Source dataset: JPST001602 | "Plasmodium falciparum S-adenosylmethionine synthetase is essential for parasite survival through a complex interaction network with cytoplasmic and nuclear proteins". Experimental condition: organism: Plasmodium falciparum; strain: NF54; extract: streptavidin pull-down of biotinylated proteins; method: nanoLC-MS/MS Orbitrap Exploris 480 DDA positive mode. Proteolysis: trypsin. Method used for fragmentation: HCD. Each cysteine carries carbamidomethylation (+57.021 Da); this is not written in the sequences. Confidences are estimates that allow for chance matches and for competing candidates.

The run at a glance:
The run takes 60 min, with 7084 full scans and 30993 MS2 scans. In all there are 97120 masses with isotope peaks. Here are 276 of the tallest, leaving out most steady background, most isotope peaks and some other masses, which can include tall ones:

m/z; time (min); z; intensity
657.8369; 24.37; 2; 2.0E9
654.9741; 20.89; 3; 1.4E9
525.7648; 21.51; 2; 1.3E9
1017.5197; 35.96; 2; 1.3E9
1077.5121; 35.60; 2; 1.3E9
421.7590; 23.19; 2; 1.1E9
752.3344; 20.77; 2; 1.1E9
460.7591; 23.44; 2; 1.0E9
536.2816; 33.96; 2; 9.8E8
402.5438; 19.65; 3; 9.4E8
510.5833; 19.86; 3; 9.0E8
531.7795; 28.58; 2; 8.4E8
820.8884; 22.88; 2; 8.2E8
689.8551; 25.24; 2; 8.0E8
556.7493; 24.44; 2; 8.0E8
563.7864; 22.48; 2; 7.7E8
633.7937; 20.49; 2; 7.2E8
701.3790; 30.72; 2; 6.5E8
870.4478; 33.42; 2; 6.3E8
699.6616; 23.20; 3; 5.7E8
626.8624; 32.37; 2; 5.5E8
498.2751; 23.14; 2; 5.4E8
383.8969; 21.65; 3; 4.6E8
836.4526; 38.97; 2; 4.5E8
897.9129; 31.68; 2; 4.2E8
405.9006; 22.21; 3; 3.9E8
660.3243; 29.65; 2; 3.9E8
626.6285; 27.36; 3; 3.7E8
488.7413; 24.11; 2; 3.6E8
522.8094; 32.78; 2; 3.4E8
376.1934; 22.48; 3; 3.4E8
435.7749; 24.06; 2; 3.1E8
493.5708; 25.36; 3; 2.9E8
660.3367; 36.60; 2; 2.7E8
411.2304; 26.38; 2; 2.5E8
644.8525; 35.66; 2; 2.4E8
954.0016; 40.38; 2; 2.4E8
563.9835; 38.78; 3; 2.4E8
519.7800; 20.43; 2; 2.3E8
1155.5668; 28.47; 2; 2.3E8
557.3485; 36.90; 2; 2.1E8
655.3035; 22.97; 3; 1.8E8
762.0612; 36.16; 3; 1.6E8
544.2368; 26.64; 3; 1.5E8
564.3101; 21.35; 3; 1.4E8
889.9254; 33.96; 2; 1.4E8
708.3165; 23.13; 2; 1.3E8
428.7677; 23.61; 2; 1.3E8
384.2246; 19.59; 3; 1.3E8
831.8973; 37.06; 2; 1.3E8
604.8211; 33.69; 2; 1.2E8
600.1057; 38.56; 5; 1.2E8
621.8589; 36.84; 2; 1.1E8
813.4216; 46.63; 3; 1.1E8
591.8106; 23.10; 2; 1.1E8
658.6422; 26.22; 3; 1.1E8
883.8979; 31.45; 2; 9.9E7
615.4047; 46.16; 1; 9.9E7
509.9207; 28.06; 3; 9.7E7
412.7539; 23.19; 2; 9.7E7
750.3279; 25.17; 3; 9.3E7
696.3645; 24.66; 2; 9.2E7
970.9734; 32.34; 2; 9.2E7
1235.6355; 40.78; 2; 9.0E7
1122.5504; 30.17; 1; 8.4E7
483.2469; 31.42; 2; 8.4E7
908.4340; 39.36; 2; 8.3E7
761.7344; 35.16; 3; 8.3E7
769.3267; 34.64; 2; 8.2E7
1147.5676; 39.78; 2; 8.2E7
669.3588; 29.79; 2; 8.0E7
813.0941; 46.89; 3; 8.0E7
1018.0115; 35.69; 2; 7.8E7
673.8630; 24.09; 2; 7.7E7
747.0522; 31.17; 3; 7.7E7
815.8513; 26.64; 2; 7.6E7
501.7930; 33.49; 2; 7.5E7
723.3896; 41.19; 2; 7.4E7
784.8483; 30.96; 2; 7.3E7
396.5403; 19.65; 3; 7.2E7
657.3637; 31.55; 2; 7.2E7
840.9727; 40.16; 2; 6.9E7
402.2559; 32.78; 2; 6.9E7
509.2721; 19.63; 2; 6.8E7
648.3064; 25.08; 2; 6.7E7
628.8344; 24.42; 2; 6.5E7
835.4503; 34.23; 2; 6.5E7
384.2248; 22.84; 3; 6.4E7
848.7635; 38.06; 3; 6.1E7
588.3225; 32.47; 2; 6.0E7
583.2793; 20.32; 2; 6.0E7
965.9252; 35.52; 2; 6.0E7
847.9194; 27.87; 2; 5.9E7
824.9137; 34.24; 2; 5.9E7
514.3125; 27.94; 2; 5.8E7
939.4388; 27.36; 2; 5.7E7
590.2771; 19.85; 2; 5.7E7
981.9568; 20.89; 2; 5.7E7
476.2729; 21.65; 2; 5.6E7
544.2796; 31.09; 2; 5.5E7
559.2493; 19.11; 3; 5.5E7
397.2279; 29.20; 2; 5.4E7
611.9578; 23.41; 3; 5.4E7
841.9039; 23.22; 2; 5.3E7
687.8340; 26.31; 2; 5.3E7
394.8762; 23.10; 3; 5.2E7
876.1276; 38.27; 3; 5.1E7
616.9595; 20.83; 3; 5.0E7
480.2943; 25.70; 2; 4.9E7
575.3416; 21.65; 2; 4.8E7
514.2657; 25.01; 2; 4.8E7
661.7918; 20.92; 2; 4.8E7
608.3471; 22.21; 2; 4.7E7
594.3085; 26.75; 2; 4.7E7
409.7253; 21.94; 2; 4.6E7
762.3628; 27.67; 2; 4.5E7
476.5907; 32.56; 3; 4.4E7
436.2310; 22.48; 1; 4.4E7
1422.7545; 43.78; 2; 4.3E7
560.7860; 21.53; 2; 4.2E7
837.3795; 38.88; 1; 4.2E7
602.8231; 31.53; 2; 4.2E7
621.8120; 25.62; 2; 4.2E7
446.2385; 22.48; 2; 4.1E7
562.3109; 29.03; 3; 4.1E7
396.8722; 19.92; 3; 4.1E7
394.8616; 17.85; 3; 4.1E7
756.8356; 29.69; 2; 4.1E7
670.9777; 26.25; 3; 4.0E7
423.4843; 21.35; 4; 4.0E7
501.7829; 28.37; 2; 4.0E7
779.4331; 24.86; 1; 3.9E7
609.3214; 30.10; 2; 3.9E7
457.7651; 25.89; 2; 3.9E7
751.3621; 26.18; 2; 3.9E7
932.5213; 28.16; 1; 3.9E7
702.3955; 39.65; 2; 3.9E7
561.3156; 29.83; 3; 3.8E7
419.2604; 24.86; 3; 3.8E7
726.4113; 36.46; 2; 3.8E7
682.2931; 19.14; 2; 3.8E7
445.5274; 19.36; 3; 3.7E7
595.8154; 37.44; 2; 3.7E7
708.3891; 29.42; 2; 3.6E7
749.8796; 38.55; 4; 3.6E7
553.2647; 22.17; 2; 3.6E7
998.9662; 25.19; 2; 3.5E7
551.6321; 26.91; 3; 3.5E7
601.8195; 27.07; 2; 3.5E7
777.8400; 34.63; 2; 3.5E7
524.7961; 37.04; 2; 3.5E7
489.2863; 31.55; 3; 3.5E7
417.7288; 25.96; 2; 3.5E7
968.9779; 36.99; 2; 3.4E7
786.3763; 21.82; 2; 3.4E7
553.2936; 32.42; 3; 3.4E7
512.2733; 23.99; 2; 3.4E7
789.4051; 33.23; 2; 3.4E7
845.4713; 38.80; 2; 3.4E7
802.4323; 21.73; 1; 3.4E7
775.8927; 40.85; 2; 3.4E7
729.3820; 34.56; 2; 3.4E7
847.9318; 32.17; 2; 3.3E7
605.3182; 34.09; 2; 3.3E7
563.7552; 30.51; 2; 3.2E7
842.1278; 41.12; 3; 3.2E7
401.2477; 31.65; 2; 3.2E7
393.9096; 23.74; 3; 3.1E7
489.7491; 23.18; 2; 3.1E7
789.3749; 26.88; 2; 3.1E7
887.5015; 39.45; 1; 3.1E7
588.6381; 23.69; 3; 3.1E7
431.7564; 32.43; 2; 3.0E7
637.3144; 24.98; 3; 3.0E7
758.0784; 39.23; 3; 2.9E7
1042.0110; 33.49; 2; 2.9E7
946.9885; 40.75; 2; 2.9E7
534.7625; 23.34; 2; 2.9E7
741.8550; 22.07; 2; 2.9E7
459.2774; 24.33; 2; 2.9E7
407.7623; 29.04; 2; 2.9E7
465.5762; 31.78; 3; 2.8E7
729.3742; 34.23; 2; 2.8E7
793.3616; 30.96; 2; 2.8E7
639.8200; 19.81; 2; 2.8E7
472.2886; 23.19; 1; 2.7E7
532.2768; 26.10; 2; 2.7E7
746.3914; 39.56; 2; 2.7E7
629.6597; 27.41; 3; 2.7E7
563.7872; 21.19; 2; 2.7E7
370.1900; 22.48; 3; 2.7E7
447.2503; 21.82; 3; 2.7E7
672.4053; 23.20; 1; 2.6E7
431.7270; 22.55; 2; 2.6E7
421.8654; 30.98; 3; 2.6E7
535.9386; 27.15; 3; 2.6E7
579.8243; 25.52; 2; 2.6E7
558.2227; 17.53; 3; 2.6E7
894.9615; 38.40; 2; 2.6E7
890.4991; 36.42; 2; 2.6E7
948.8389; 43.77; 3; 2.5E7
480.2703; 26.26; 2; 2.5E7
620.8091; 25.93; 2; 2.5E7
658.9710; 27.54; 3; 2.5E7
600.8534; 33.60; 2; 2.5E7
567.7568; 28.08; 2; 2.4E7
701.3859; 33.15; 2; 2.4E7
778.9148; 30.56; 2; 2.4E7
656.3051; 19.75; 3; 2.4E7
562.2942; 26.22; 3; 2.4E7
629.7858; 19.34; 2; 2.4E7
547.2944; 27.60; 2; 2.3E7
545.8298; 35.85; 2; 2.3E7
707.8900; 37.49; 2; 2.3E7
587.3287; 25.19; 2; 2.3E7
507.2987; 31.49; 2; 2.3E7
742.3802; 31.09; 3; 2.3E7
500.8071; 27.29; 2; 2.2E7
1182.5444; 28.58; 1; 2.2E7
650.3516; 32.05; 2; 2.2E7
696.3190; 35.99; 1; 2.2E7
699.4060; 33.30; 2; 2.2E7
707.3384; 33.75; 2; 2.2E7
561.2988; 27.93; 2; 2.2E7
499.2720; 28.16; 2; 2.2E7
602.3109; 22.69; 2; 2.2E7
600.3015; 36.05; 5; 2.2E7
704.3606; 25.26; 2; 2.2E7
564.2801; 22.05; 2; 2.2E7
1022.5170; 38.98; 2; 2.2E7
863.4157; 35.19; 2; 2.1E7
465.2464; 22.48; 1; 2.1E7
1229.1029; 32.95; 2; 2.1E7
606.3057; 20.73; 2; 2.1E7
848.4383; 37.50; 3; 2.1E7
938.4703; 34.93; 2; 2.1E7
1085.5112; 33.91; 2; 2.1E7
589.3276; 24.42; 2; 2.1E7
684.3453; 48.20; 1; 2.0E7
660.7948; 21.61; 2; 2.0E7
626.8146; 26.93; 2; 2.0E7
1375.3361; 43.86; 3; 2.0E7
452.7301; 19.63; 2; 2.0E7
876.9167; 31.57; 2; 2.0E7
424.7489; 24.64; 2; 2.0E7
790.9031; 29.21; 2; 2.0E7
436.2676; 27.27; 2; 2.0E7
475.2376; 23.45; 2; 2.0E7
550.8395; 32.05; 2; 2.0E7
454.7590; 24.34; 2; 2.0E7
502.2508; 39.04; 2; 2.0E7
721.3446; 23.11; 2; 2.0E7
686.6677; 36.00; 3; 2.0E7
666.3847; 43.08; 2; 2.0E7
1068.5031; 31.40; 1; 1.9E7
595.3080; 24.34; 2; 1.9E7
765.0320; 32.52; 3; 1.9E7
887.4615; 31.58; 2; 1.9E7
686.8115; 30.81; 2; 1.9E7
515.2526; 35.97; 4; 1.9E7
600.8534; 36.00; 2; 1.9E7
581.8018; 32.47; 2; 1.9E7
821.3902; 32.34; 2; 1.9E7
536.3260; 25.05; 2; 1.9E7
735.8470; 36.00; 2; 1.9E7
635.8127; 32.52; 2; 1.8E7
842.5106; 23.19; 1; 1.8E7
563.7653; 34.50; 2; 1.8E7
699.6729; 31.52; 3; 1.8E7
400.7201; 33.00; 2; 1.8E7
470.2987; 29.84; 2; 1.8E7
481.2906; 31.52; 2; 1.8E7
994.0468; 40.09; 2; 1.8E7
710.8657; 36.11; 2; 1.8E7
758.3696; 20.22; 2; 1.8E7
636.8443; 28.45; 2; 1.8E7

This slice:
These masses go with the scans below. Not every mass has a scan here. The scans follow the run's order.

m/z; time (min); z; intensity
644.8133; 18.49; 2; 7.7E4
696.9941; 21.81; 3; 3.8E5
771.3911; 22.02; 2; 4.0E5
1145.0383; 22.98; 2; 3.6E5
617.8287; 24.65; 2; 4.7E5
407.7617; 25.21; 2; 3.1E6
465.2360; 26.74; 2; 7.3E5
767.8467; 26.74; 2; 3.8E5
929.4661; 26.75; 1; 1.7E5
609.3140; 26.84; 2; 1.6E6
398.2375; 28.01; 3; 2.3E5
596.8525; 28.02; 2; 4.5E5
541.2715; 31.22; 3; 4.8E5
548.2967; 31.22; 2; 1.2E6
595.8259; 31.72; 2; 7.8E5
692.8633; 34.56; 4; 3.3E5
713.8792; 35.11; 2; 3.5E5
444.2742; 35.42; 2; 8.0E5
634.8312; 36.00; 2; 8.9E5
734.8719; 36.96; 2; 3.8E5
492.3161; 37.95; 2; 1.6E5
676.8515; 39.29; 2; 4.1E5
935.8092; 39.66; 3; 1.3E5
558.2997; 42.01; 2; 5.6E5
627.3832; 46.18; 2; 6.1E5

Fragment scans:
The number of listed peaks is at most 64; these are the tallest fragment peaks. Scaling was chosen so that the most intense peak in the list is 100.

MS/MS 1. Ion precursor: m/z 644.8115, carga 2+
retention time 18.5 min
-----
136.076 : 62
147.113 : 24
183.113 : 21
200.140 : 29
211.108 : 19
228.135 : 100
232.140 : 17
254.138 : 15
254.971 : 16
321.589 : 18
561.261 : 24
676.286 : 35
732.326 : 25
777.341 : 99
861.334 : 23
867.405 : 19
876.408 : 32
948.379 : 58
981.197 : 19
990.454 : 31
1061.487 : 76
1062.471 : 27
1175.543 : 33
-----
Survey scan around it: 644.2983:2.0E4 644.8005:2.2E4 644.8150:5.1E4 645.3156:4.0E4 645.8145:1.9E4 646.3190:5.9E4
Assignments:
- 232.140: y(2) +GR
- 561.261: y(5) +EAE
- 676.286: y(6) +D
- 777.341: y(7) +T
- 876.408: y(8) +V
- 990.454: y(9) +N
- 1061.487: y(10) +A
- 1175.543: y(11) +N
- 228.135: b(2) +LN
- 211.108: b(2)-17
- 200.140: a(2)
Best match: LNANVTDEAEGR (99%)

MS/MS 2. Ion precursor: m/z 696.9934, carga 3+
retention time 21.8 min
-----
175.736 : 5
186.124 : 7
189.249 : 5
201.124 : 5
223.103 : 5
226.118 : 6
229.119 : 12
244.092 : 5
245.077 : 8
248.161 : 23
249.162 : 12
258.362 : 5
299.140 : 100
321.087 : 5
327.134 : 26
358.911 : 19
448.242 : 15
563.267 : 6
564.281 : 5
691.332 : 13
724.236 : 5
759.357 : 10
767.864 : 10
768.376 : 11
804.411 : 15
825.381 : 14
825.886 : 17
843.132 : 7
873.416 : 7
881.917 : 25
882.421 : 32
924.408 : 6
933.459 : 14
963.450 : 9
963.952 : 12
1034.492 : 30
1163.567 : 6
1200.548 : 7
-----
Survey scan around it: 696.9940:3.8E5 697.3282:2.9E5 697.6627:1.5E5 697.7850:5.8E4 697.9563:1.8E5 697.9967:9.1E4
Assignments:
- 248.161: y(2) +TK
- 448.242: y(4) +AE
- 563.267: y(5) +D
- 691.332: y(6) +Q
- 804.411: y(7) +I
- 933.459: y(8) +E
- 1034.492: y(9) +T
- 767.864: y(13)^2+
- 825.381: y(14)^2+ +D
- 881.917: y(15)^2+ +L
- 963.450: y(16)^2+ +Y
- 327.134: b(2) +YY
- 759.357: y(13)-17^2+
- 873.416: y(15)-17^2+
- 299.140: a(2)
- 201.124: internal LD-28
- 229.119: internal LD
- 244.092: internal EN
- 245.077: internal DE
- 825.886: y(14)^2+ M+1
- 882.421: y(15)^2+ M+1
- 963.952: y(16)^2+ M+1
Best match: YYLDEENKTEIQDAETK (99%)

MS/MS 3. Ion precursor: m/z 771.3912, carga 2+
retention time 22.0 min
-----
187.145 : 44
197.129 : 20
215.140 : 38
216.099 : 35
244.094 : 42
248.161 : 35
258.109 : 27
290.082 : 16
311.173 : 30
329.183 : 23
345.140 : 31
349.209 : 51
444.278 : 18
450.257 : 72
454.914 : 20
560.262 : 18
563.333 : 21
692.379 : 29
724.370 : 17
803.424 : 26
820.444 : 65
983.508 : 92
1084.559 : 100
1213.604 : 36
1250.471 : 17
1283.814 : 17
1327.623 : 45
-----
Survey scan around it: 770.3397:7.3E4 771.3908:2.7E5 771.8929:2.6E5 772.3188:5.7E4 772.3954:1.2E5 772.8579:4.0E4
Assignments:
- 248.161: y(2) +TK
- 349.209: y(3) +T
- 450.257: y(4) +T
- 692.379: y(6) +EI
- 820.444: y(7) +Q
- 983.508: y(8) +Y
- 1084.559: y(9) +T
- 1213.604: y(10) +E
- 215.140: b(2) +LT
- 329.183: b(3) +N
- 197.129: b(2)-18
- 311.173: b(3)-18
- 187.145: a(2)
- 216.099: internal TN
- 244.094: internal NE
- 258.109: internal QE
- 345.140: internal TNE
Best match: LTNETYQEITTTK (99%)

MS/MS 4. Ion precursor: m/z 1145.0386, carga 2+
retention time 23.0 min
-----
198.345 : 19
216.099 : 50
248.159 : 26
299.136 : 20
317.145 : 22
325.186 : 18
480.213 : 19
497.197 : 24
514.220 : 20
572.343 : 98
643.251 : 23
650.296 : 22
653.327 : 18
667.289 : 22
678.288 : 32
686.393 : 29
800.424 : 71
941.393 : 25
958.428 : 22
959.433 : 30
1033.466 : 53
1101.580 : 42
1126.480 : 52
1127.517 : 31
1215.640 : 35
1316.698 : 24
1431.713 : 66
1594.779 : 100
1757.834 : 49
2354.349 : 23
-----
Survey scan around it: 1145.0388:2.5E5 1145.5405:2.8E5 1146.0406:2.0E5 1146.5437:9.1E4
Assignments:
- 248.159: y(2) +TK
- 572.343: y(5) +PNI
- 686.393: y(6) +N
- 800.424: y(7) +N
- 1101.580: y(10) +STI
- 1215.640: y(11) +N
- 1316.698: y(12) +T
- 1431.713: y(13) +D
- 1594.779: y(14) +Y
- 1757.834: y(15) +Y
- 216.099: b(2) +TN
- 317.145: b(3) +T
- 299.136: b(3)-18
- 514.220: b(5)-18
- 325.186: internal PNI
- 480.213: internal TTNY
Best match: TNTTNYYDTNSTINNPNITK (99%)

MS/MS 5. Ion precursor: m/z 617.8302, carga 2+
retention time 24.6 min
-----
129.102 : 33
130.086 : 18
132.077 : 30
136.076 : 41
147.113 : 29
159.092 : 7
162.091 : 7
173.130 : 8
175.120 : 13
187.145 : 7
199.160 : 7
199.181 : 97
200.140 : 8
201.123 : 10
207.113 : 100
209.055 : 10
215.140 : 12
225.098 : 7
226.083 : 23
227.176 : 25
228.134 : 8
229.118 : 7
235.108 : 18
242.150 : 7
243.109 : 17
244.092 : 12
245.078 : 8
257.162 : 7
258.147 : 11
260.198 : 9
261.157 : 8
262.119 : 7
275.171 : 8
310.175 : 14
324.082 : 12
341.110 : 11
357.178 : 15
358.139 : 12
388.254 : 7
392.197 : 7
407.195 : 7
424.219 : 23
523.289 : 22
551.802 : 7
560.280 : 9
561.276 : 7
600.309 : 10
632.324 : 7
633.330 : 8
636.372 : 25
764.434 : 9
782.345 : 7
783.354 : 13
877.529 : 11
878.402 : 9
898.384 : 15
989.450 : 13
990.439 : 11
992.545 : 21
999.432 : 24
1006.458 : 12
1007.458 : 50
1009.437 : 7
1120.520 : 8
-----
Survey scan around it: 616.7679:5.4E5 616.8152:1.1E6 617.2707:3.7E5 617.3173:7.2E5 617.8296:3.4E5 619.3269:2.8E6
Assignments:
- 147.113: y(1) +K
- 310.175: y(2) +Y
- 424.219: y(3) +N
- 523.289: y(4) +V
- 636.372: y(5) +I
- 764.434: y(6) +Q
- 877.529: y(7) +L
- 992.545: y(8) +D
- 243.109: b(2) +NQ
- 358.139: b(3) +D
- 129.102: y(1)-18
- 130.086: y(1)-17
- 407.195: y(3)-17
- 551.802: y(9)-18^2+
- 225.098: b(2)-18
- 226.083: b(2)-17
- 341.110: b(3)-17
- 357.178: internal QDL
- 136.076: immonium Y
Best match: NQDLQIVNYK (90%)

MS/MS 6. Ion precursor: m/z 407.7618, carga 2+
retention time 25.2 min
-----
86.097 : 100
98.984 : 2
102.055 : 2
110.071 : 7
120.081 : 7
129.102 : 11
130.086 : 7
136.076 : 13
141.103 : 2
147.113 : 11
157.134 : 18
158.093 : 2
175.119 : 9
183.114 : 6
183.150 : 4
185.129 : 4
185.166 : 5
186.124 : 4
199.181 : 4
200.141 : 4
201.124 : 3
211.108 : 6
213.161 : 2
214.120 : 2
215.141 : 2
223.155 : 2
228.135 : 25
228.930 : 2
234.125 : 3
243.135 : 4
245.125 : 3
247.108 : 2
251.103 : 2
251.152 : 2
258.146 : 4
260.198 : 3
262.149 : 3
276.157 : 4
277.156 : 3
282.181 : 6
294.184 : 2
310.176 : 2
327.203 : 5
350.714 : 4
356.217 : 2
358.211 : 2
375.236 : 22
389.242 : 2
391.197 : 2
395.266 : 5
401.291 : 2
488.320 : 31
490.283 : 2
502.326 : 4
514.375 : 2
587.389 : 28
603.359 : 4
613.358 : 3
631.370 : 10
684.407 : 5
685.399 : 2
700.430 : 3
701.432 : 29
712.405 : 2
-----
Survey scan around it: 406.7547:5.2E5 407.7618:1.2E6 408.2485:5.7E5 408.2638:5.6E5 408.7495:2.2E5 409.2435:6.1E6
Assignments:
- 175.119: y(1) +R
- 262.149: y(2) +S
- 375.236: y(3) +L
- 488.320: y(4) +I
- 587.389: y(5) +V
- 701.432: y(6) +N
- 228.135: b(2) +IN
- 327.203: b(3) +V
- 158.093: y(1)-17
- 245.125: y(2)-17
- 358.211: y(3)-17
- 684.407: y(6)-17
- 211.108: b(2)-17
- 310.176: b(3)-17
- 200.141: a(2)
- 183.114: internal LS-18
- 185.166: internal VI-28
- 186.124: internal NV-28
- 201.124: internal LS
- 213.161: internal VI
- 214.120: internal NV
- 86.097: immonium L/I
Best match: INVILSR (99%)

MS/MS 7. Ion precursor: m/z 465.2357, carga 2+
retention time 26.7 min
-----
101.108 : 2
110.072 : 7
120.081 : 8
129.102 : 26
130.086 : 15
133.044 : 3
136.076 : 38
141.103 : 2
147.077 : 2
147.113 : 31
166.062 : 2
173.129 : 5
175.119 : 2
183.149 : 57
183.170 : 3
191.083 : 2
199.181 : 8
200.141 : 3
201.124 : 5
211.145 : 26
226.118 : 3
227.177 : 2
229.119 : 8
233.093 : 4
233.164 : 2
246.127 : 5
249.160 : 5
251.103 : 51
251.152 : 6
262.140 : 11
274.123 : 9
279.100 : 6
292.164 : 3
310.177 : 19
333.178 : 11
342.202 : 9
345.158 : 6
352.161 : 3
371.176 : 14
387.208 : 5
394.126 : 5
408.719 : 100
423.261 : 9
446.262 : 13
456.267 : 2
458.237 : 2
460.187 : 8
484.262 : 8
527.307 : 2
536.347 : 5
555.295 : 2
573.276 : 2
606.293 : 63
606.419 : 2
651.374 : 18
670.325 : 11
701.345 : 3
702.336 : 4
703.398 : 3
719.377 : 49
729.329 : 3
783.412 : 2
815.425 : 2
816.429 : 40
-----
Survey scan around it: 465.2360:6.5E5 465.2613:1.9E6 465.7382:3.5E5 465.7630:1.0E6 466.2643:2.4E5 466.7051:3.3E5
Assignments:
- 147.113: y(1) +K
- 310.177: y(2) +Y
- 423.261: y(3) +L
- 536.347: y(4) +I
- 651.374: y(5) +D
- 279.100: b(2) +DY
- 394.126: b(3) +D
- 129.102: y(1)-18
- 130.086: y(1)-17
- 251.103: a(2)
- 342.202: internal DIL
- 101.108: immonium K
- 136.076: immonium Y
Best match: DYDILYK (98%)
Probably co-isolated: LPICLADK, charge 2, m/z 465.26; its peaks: b(2) 211.145, y(2) 262.140, y(3) 333.178, y(4) 446.262, b(4) 484.262, y(5) 606.293, y(6) 719.377, b(7) 783.412, y(7) 816.429

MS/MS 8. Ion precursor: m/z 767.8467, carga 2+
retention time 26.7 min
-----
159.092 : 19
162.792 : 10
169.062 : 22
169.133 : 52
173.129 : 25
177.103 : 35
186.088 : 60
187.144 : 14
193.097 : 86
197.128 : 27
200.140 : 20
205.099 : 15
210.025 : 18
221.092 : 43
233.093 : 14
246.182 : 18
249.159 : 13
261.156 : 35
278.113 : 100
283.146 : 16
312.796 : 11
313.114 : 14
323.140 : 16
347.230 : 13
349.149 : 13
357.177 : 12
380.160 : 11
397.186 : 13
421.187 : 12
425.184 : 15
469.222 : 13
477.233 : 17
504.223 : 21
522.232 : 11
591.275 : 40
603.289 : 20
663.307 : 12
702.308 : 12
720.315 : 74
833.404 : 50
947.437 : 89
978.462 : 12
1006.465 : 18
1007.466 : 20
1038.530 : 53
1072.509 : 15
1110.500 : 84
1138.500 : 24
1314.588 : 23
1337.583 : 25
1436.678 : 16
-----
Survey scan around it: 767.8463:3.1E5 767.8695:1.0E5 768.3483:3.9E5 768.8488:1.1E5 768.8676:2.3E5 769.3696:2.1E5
Assignments:
- 261.156: y(2) +NK
- 477.233: y(4) +DT
- 591.275: y(5) +N
- 720.315: y(6) +E
- 833.404: y(7) +I
- 947.437: y(8) +N
- 1110.500: y(9) +Y
- 1314.588: y(11) +GF
- 221.092: b(2) +GY
- 278.113: b(3) +G
- 425.184: b(4) +F
- 702.308: y(6)-18
- 193.097: a(2)
- 397.186: a(4)
- 177.103: internal GF-28
- 205.099: internal GF
- 357.177: internal NIE
Best match: GYGFYNIENDTNK (99%)

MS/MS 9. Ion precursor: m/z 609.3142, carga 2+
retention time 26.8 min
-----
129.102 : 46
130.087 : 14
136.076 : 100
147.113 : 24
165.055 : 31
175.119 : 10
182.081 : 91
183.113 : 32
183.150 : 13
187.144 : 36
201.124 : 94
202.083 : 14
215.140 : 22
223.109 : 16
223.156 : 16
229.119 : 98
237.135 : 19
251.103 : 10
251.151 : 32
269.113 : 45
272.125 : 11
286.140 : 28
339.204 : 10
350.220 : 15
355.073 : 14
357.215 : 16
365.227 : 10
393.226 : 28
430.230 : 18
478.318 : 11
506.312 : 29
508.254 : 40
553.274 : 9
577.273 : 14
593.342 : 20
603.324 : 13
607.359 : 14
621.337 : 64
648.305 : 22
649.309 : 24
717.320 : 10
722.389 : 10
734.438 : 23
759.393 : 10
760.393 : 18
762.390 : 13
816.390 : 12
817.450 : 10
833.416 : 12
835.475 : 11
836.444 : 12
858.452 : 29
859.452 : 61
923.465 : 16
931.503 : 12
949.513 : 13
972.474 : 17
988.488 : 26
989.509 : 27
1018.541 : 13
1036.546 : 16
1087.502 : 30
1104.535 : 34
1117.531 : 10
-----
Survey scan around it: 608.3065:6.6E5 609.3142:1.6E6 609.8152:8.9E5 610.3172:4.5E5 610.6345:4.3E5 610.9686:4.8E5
Assignments:
- 182.081: y(1) +Y
- 269.113: y(2) +S
- 833.416: y(7)
- 989.509: y(9) +GV
- 1104.535: y(10) +D
- 229.119: b(2) +ID
- 286.140: b(3) +G
- 621.337: b(6) +VVH
- 835.475: b(8) +IT
- 949.513: b(9) +N
- 1036.546: b(10) +S
- 251.103: y(2)-18
- 717.320: y(6)-17
- 816.390: y(7)-17
- 972.474: y(9)-17
- 1087.502: y(10)-17
- 603.324: b(6)-18
- 931.503: b(9)-18
- 1018.541: b(10)-18
- 201.124: a(2)
- 593.342: a(6)
- 187.144: internal IT-28
- 202.083: internal NS
- 215.140: internal IT
- 223.156: internal HI-28
- 237.135: internal VH
- 251.151: internal HI
- 272.125: internal DGV
- 350.220: internal VHI
- 393.226: internal GVVH
- 136.076: immonium Y
Best match: IDGVVHITNSY (99%)

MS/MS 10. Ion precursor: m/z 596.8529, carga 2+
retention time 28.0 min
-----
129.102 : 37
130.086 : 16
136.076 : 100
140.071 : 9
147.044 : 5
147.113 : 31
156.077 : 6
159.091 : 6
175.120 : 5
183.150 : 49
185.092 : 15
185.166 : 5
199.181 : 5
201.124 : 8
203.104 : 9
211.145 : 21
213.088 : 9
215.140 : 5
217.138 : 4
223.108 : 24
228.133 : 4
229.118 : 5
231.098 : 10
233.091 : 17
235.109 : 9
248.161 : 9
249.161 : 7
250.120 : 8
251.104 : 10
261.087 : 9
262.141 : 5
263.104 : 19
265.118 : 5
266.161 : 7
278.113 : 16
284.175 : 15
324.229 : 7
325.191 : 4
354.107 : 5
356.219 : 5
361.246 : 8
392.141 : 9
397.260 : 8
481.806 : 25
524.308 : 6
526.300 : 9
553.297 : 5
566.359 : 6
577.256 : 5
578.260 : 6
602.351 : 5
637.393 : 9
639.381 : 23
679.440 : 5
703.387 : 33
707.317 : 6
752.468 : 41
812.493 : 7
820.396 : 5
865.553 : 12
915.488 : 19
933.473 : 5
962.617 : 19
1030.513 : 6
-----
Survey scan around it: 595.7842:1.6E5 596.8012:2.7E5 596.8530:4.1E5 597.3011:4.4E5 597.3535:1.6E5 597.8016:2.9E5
Assignments:
- 147.113: y(1) +K
- 284.175: y(2) +H
- 397.260: y(3) +I
- 526.300: y(4) +E
- 639.381: y(5) +I
- 752.468: y(6) +I
- 865.553: y(7) +I
- 481.806: y(8)^2+ +P
- 231.098: b(2) +ET
- 129.102: y(1)-18
- 130.086: y(1)-17
- 266.161: y(2)-18
- 213.088: b(2)-18
- 203.104: a(2)
- 324.229: internal PII
- 356.219: internal IIE
- 566.359: internal PIIIE
- 679.440: internal PIIIEI
Best match: ETPIIIEIHK (99%)

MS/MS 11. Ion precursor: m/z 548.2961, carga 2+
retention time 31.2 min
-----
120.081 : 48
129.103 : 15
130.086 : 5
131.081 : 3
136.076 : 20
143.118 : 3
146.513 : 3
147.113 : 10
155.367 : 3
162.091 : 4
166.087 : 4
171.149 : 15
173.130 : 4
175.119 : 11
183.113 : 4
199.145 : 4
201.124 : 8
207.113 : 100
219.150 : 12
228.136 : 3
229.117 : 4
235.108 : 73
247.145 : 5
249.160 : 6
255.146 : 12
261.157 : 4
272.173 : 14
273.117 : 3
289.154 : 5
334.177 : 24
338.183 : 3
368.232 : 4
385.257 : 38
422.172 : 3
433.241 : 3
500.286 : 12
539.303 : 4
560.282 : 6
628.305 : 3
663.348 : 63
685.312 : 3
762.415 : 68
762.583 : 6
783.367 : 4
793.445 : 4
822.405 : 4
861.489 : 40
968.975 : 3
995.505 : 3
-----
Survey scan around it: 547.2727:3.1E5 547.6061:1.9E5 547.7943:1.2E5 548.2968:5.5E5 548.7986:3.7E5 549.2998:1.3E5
Assignments:
- 175.119: y(1) +R
- 272.173: y(2) +P
- 385.257: y(3) +I
- 500.286: y(4) +D
- 663.348: y(5) +Y
- 762.415: y(6) +V
- 861.489: y(7) +V
- 235.108: b(2) +SF
- 334.177: b(3) +V
- 433.241: b(4) +V
- 255.146: y(2)-17
- 368.232: y(3)-17
- 207.113: a(2)
- 171.149: internal VV-28
- 199.145: internal VV
- 201.124: internal DI-28
- 219.150: internal FV-28
- 229.117: internal DI
- 247.145: internal FV
- 120.081: immonium F
- 136.076: immonium Y
Best match: SFVVYDIPR (99%)

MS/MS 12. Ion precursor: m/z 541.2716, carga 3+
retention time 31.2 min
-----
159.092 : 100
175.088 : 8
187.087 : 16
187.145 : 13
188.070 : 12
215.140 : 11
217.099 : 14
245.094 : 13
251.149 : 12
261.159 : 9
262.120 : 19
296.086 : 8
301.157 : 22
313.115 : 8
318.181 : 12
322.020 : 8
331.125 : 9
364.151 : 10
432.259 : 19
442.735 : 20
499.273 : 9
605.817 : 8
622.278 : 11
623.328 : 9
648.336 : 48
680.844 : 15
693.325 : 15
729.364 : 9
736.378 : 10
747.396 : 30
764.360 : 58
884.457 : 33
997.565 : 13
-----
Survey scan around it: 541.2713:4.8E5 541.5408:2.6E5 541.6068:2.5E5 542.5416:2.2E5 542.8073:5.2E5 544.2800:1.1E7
Assignments:
- 432.259: y(4)
- 648.336: y(6) +TD
- 747.396: y(7) +V
- 884.457: y(8) +H
- 442.735: y(8)^2+
- 499.273: y(9)^2+ +I
- 623.328: y(11)^2+ +TF
- 680.844: y(12)^2+ +D
- 262.120: b(2) +FN
- 301.157: y(3)-18
- 729.364: y(13)-17^2+
- 245.094: b(2)-17
- 251.149: internal IH
- 261.159: internal FI
- 313.115: internal NDT-18
- 331.125: internal NDT
- 364.151: internal DTF
Best match: FNDTFIHVTDLSGR (99%)

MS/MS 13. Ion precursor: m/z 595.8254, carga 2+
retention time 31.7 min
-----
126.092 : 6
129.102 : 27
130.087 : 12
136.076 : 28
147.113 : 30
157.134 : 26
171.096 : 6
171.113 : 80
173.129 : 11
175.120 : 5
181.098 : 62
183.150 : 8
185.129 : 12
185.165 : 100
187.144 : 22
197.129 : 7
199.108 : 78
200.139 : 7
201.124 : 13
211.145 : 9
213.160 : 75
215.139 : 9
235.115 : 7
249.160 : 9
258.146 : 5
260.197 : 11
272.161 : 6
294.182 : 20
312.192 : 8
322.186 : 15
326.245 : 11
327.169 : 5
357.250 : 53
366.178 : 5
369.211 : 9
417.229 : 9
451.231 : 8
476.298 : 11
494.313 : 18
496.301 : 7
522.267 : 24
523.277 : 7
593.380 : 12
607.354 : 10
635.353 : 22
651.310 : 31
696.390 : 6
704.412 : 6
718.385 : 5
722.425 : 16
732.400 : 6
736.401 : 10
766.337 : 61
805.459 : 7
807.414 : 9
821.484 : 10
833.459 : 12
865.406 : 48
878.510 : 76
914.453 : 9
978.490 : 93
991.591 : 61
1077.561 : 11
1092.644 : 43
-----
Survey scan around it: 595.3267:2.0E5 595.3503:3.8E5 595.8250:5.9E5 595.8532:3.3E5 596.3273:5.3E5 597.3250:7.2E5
Assignments:
- 175.120: y(1) +R
- 322.186: y(2) +F
- 451.231: y(3) +E
- 651.310: y(5) +AE
- 766.337: y(6) +D
- 865.406: y(7) +V
- 978.490: y(8) +L
- 1077.561: y(9) +V
- 213.160: b(2) +IV
- 326.245: b(3) +L
- 185.165: a(2)
Best match: IVLVDAEEFR (98%)

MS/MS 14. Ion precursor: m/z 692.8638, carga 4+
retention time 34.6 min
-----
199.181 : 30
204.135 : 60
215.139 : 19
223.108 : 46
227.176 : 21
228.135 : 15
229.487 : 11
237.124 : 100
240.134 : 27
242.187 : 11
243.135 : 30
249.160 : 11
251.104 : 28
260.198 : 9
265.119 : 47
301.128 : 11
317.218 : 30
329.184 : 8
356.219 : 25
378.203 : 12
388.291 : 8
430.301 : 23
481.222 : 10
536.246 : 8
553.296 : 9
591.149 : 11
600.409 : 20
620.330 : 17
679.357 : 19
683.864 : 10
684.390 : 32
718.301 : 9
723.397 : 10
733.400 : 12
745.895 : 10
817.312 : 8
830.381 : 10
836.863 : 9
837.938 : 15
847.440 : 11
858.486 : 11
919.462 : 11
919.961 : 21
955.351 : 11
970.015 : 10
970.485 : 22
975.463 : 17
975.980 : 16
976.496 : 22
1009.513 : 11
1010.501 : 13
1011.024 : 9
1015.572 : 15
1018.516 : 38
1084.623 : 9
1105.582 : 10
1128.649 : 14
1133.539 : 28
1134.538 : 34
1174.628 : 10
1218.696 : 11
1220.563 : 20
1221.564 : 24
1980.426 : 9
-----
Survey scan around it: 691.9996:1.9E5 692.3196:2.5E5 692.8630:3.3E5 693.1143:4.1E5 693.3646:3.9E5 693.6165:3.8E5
Assignments:
- 388.291: y(3) +LKK
- 976.496: y(8)
- 723.397: y(12)^2+
- 837.938: y(14)^2+ +ND
- 919.462: y(15)^2+ +Y
- 265.119: b(2) +TY
- 378.203: b(3) +I
- 620.330: b(5) +LE
- 1018.516: b(17)^2+
- 1009.513: b(17)-18^2+
- 237.124: a(2)
- 356.219: internal ILE
- 919.961: y(15)^2+ M+1
Best match: TYILELPTYNDDIIKENETDLKK (98%)

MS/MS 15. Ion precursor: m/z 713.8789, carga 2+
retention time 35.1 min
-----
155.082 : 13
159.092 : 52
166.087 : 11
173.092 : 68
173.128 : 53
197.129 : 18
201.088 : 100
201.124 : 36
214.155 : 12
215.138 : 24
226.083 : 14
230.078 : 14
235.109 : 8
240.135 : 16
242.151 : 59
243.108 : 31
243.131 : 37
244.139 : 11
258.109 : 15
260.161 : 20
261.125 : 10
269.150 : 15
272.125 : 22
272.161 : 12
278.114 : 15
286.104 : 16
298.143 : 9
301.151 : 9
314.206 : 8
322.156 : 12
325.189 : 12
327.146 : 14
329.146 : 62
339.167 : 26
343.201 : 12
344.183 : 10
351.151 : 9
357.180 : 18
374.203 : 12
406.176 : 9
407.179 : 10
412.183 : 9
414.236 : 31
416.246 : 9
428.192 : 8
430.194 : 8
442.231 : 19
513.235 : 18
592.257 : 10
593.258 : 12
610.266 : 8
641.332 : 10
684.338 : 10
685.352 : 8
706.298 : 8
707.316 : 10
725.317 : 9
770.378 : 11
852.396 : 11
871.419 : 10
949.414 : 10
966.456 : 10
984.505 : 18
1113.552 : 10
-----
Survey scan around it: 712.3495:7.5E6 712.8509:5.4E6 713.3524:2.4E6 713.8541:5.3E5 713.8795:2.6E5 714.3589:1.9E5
Assignments:
- 166.087: y(1) +F
- 513.235: y(4) +PYS
- 641.332: y(5) +K
- 770.378: y(6) +E
- 442.231: y(7)^2+ +I
- 984.505: y(8) +T
- 1113.552: y(9) +E
- 201.124: b(2) +SI
- 314.206: b(3) +I
- 235.109: y(2)-18
- 173.128: a(2)
Best match: SIIETIEKPYSF (99%)

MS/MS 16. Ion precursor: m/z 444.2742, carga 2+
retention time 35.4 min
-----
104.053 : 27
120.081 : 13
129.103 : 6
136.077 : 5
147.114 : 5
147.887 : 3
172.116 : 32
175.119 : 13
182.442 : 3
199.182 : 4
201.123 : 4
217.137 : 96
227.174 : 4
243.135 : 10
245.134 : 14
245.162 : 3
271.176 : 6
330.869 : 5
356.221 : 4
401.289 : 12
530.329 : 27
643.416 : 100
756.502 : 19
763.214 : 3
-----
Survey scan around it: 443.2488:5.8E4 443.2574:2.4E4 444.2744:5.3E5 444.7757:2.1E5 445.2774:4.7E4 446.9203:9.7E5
Assignments:
- 175.119: y(1) +R
- 401.289: y(3) +IL
- 530.329: y(4) +E
- 643.416: y(5) +L
- 756.502: y(6) +I
- 245.134: b(2) +MI
- 271.176: y(2)-17
- 217.137: a(2)
- 199.182: internal IL-28
- 227.174: internal IL
- 243.135: internal LE
- 356.221: internal ILE
- 104.053: immonium M
Best match: MILEILR (75%); MLLEILR (25%)
These differ only by I and L, which have the same mass.

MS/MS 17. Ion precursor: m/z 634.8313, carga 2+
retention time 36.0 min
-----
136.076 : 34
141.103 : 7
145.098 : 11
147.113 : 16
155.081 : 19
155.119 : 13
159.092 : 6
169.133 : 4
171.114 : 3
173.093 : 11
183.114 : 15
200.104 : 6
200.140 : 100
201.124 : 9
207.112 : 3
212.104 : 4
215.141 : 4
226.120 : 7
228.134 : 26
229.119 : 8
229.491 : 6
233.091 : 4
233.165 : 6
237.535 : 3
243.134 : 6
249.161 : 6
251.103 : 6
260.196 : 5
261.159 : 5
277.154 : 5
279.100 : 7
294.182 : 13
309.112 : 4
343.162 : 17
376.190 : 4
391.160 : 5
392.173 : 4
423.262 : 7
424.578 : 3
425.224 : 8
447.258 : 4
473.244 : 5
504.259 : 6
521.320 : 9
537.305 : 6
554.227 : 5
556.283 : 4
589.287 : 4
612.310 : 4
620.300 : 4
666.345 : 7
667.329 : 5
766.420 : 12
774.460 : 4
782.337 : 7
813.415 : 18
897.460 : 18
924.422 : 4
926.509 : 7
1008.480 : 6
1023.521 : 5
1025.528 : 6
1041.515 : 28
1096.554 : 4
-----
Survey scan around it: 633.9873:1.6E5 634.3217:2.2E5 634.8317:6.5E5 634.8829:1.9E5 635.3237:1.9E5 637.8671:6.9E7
Assignments:
- 147.113: y(1) +K
- 260.196: y(2) +I
- 423.262: y(3) +Y
- 537.305: y(4) +N
- 666.345: y(5) +E
- 813.415: y(6) +F
- 926.509: y(7) +I
- 1041.515: y(8) +D
- 228.134: b(2) +NI
- 343.162: b(3) +D
- 1023.521: y(8)-18
- 200.140: a(2)
- 201.124: internal ID-28
- 229.119: internal ID
- 233.165: internal IF-28
- 249.161: internal YI-28
- 261.159: internal IF
- 277.154: internal YI
- 391.160: internal FEN
- 554.227: internal FENY
- 136.076: immonium Y
Best match: NIDIFENYIK (99%)
Probably co-isolated: ATAQMLEVMFK, charge 2, m/z 634.82; its peaks: b(2) 173.093, y(2) 294.182, y(3) 425.224, y(6) 766.420, y(7) 897.460, y(9) 1096.554

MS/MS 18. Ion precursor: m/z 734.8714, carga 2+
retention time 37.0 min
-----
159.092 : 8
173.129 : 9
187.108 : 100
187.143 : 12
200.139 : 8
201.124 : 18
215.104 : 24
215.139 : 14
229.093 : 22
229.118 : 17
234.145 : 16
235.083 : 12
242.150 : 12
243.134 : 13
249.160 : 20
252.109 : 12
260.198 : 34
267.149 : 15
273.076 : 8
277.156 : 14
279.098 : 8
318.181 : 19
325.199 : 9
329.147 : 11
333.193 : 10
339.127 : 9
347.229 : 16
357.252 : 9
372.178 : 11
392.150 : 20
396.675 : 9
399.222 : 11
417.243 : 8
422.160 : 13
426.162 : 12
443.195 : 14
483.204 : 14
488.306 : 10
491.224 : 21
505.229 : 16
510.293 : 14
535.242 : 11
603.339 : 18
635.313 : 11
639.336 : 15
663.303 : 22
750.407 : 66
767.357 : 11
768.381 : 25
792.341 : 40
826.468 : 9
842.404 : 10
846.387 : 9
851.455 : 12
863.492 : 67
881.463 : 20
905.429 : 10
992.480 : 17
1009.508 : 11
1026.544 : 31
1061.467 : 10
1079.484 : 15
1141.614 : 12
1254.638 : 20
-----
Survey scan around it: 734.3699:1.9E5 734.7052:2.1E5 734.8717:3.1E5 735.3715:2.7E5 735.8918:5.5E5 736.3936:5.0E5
Assignments:
- 260.198: y(2) +IK
- 488.306: y(4) +EV
- 603.339: y(5) +D
- 750.407: y(6) +F
- 863.492: y(7) +L
- 1026.544: y(8) +Y
- 1254.638: y(10) +NN
- 215.104: b(2) +DV
- 329.147: b(3) +N
- 443.195: b(4) +N
- 426.162: b(4)-17
- 187.108: a(2)
- 392.150: internal FDE
- 491.224: internal VNNY
- 505.229: internal LFDE
Best match: DVNNYLFDEVIK (99%)
Probably co-isolated: NHPWQEISSLQLEEYLSK, charge 3, m/z 734.37; its peaks: y(2) 234.145, b(2) 252.109, y(3) 347.229, y(4) 510.293, b(4) 535.242, y(5) 639.336, b(5) 663.303, y(6) 768.381, b(6) 792.341, y(7) 881.463, b(7) 905.429

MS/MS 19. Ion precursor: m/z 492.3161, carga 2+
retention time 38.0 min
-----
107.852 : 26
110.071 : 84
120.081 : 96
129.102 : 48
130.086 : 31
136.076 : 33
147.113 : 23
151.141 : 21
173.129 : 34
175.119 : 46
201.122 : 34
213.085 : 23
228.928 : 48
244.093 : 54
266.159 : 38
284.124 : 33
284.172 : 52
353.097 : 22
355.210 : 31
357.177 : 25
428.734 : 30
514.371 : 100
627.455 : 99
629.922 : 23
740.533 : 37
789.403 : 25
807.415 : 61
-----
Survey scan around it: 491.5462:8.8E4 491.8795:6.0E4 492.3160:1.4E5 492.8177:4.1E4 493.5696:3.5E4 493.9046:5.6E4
Assignments:
- 175.119: y(1) +R
- 514.371: y(4) +LIL
- 627.455: y(5) +L
- 740.533: y(6) +I
- 244.093: b(2) +EN
- 357.177: b(3) +I
Best match: ENILLILR (95%)

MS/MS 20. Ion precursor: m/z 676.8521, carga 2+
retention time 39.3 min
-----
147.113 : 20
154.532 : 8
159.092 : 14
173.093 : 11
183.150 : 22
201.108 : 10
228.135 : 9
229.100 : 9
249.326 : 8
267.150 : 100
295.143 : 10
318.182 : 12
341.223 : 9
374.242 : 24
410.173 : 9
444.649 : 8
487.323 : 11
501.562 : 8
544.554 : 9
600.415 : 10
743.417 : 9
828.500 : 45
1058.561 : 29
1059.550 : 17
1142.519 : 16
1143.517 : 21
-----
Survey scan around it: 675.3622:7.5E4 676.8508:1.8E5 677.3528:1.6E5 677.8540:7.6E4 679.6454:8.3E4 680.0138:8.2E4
Assignments:
- 147.113: y(1) +K
- 374.242: y(3) +NI
- 487.323: y(4) +L
- 600.415: y(5) +L
- 828.500: y(7) +PM
- 1058.561: y(9) +DD
- 295.143: b(2) +FF
- 410.173: b(3) +D
- 267.150: a(2)
- 201.108: internal PM-28
- 228.135: internal LN
- 229.100: internal PM
Best match: FFDDPMLLNIK (99%)

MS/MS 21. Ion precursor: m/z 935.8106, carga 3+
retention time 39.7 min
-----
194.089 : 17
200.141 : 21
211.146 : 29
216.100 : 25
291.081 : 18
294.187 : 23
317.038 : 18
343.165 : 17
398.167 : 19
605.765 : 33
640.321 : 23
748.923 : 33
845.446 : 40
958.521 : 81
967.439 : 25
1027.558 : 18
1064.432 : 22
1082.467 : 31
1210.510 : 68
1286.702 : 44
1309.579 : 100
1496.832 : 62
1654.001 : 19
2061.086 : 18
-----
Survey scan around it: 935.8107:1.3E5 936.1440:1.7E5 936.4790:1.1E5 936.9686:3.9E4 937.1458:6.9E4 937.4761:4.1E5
Assignments:
- 845.446: y(7)
- 958.521: y(8) +I
- 1286.702: y(11) +TNI
- 1496.832: y(13) +PL
- 748.923: y(13)^2+
- 1082.467: b(10)
- 1210.510: b(11) +Q
- 605.765: b(11)^2+
- 1309.579: b(12) +V
- 398.167: b(4)-18
- 1064.432: b(10)-18
- 211.146: internal PL
- 216.100: internal NT
- 343.165: internal IDN
Best match: NN[Deamidated]SVQGHNTEQVPLTNIIDNINEIK (45%); N[Deamidated]NSVQGHNTEQVPLTNIIDNINEIK (30%); NNSVQGHN[Deamidated]TEQVPLTNIIDNINEIK (10%)
Too few site-determining ions to place the modification firmly.

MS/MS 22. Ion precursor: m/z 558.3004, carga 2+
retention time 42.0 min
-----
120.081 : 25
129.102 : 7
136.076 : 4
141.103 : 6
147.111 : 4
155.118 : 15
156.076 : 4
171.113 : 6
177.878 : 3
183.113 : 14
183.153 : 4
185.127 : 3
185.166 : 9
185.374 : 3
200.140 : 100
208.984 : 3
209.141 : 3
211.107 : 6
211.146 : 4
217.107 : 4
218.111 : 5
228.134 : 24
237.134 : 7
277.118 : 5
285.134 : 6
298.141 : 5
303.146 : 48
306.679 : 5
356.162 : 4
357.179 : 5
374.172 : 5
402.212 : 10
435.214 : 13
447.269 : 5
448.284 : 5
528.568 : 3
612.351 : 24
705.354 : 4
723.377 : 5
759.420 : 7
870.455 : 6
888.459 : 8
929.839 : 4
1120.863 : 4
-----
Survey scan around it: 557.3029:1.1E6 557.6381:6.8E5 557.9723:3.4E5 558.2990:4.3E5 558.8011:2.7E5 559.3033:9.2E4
Assignments:
- 303.146: y(2) +HF
- 402.212: y(3) +V
- 612.351: y(5) +PL
- 306.679: y(5)^2+
- 759.420: y(6) +F
- 888.459: y(7) +E
- 228.134: b(2) +NI
- 357.179: b(3) +E
- 285.134: y(2)-18
- 870.455: y(7)-18
- 211.107: b(2)-17
- 200.140: a(2)
- 209.141: internal VH-28
- 211.146: internal PL
- 237.134: internal VH
- 277.118: internal EF
- 356.162: internal EFP-18
- 374.172: internal EFP
- 447.269: internal PLVH
- 120.081: immonium F
Best match: NIEFPLVHF (99%)

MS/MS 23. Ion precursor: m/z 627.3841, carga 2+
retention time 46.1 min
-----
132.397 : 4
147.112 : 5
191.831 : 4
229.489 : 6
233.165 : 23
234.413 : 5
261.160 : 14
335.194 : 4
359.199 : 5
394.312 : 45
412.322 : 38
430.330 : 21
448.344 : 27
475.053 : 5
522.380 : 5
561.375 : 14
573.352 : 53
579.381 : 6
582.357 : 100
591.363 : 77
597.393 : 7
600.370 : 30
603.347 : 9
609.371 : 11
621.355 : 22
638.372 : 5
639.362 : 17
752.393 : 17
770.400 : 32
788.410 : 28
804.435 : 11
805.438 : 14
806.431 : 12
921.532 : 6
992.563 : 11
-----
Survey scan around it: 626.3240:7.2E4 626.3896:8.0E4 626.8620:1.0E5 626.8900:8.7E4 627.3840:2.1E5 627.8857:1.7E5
Assignments: no assignments
Best match: unidentified

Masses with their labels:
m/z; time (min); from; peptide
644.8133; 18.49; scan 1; LNANVTDEAEGR
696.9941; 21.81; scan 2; YYLDEENKTEIQDAETK
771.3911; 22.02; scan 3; LTNETYQEITTTK
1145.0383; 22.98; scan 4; TNTTNYYDTNSTINNPNITK
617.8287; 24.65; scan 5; NQDLQIVNYK
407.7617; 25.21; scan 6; INVILSR
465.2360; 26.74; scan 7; DYDILYK
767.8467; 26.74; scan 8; GYGFYNIENDTNK
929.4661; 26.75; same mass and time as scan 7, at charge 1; DYDILYK
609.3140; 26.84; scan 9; IDGVVHITNSY
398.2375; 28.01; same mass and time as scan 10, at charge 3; ETPIIIEIHK
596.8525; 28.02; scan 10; ETPIIIEIHK
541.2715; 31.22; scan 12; FNDTFIHVTDLSGR
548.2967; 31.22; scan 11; SFVVYDIPR
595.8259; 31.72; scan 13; IVLVDAEEFR
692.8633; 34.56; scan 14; TYILELPTYNDDIIKENETDLKK
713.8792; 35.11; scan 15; SIIETIEKPYSF
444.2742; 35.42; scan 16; MILEILR (I or L uncertain)
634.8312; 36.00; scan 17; NIDIFENYIK
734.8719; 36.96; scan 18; DVNNYLFDEVIK
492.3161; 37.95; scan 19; ENILLILR
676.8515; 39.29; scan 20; FFDDPMLLNIK
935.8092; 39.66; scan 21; NN[Deamidated]SVQGHNTEQVPLTNIIDNINEIK (site uncertain)
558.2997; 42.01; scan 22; NIEFPLVHF
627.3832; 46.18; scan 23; unknown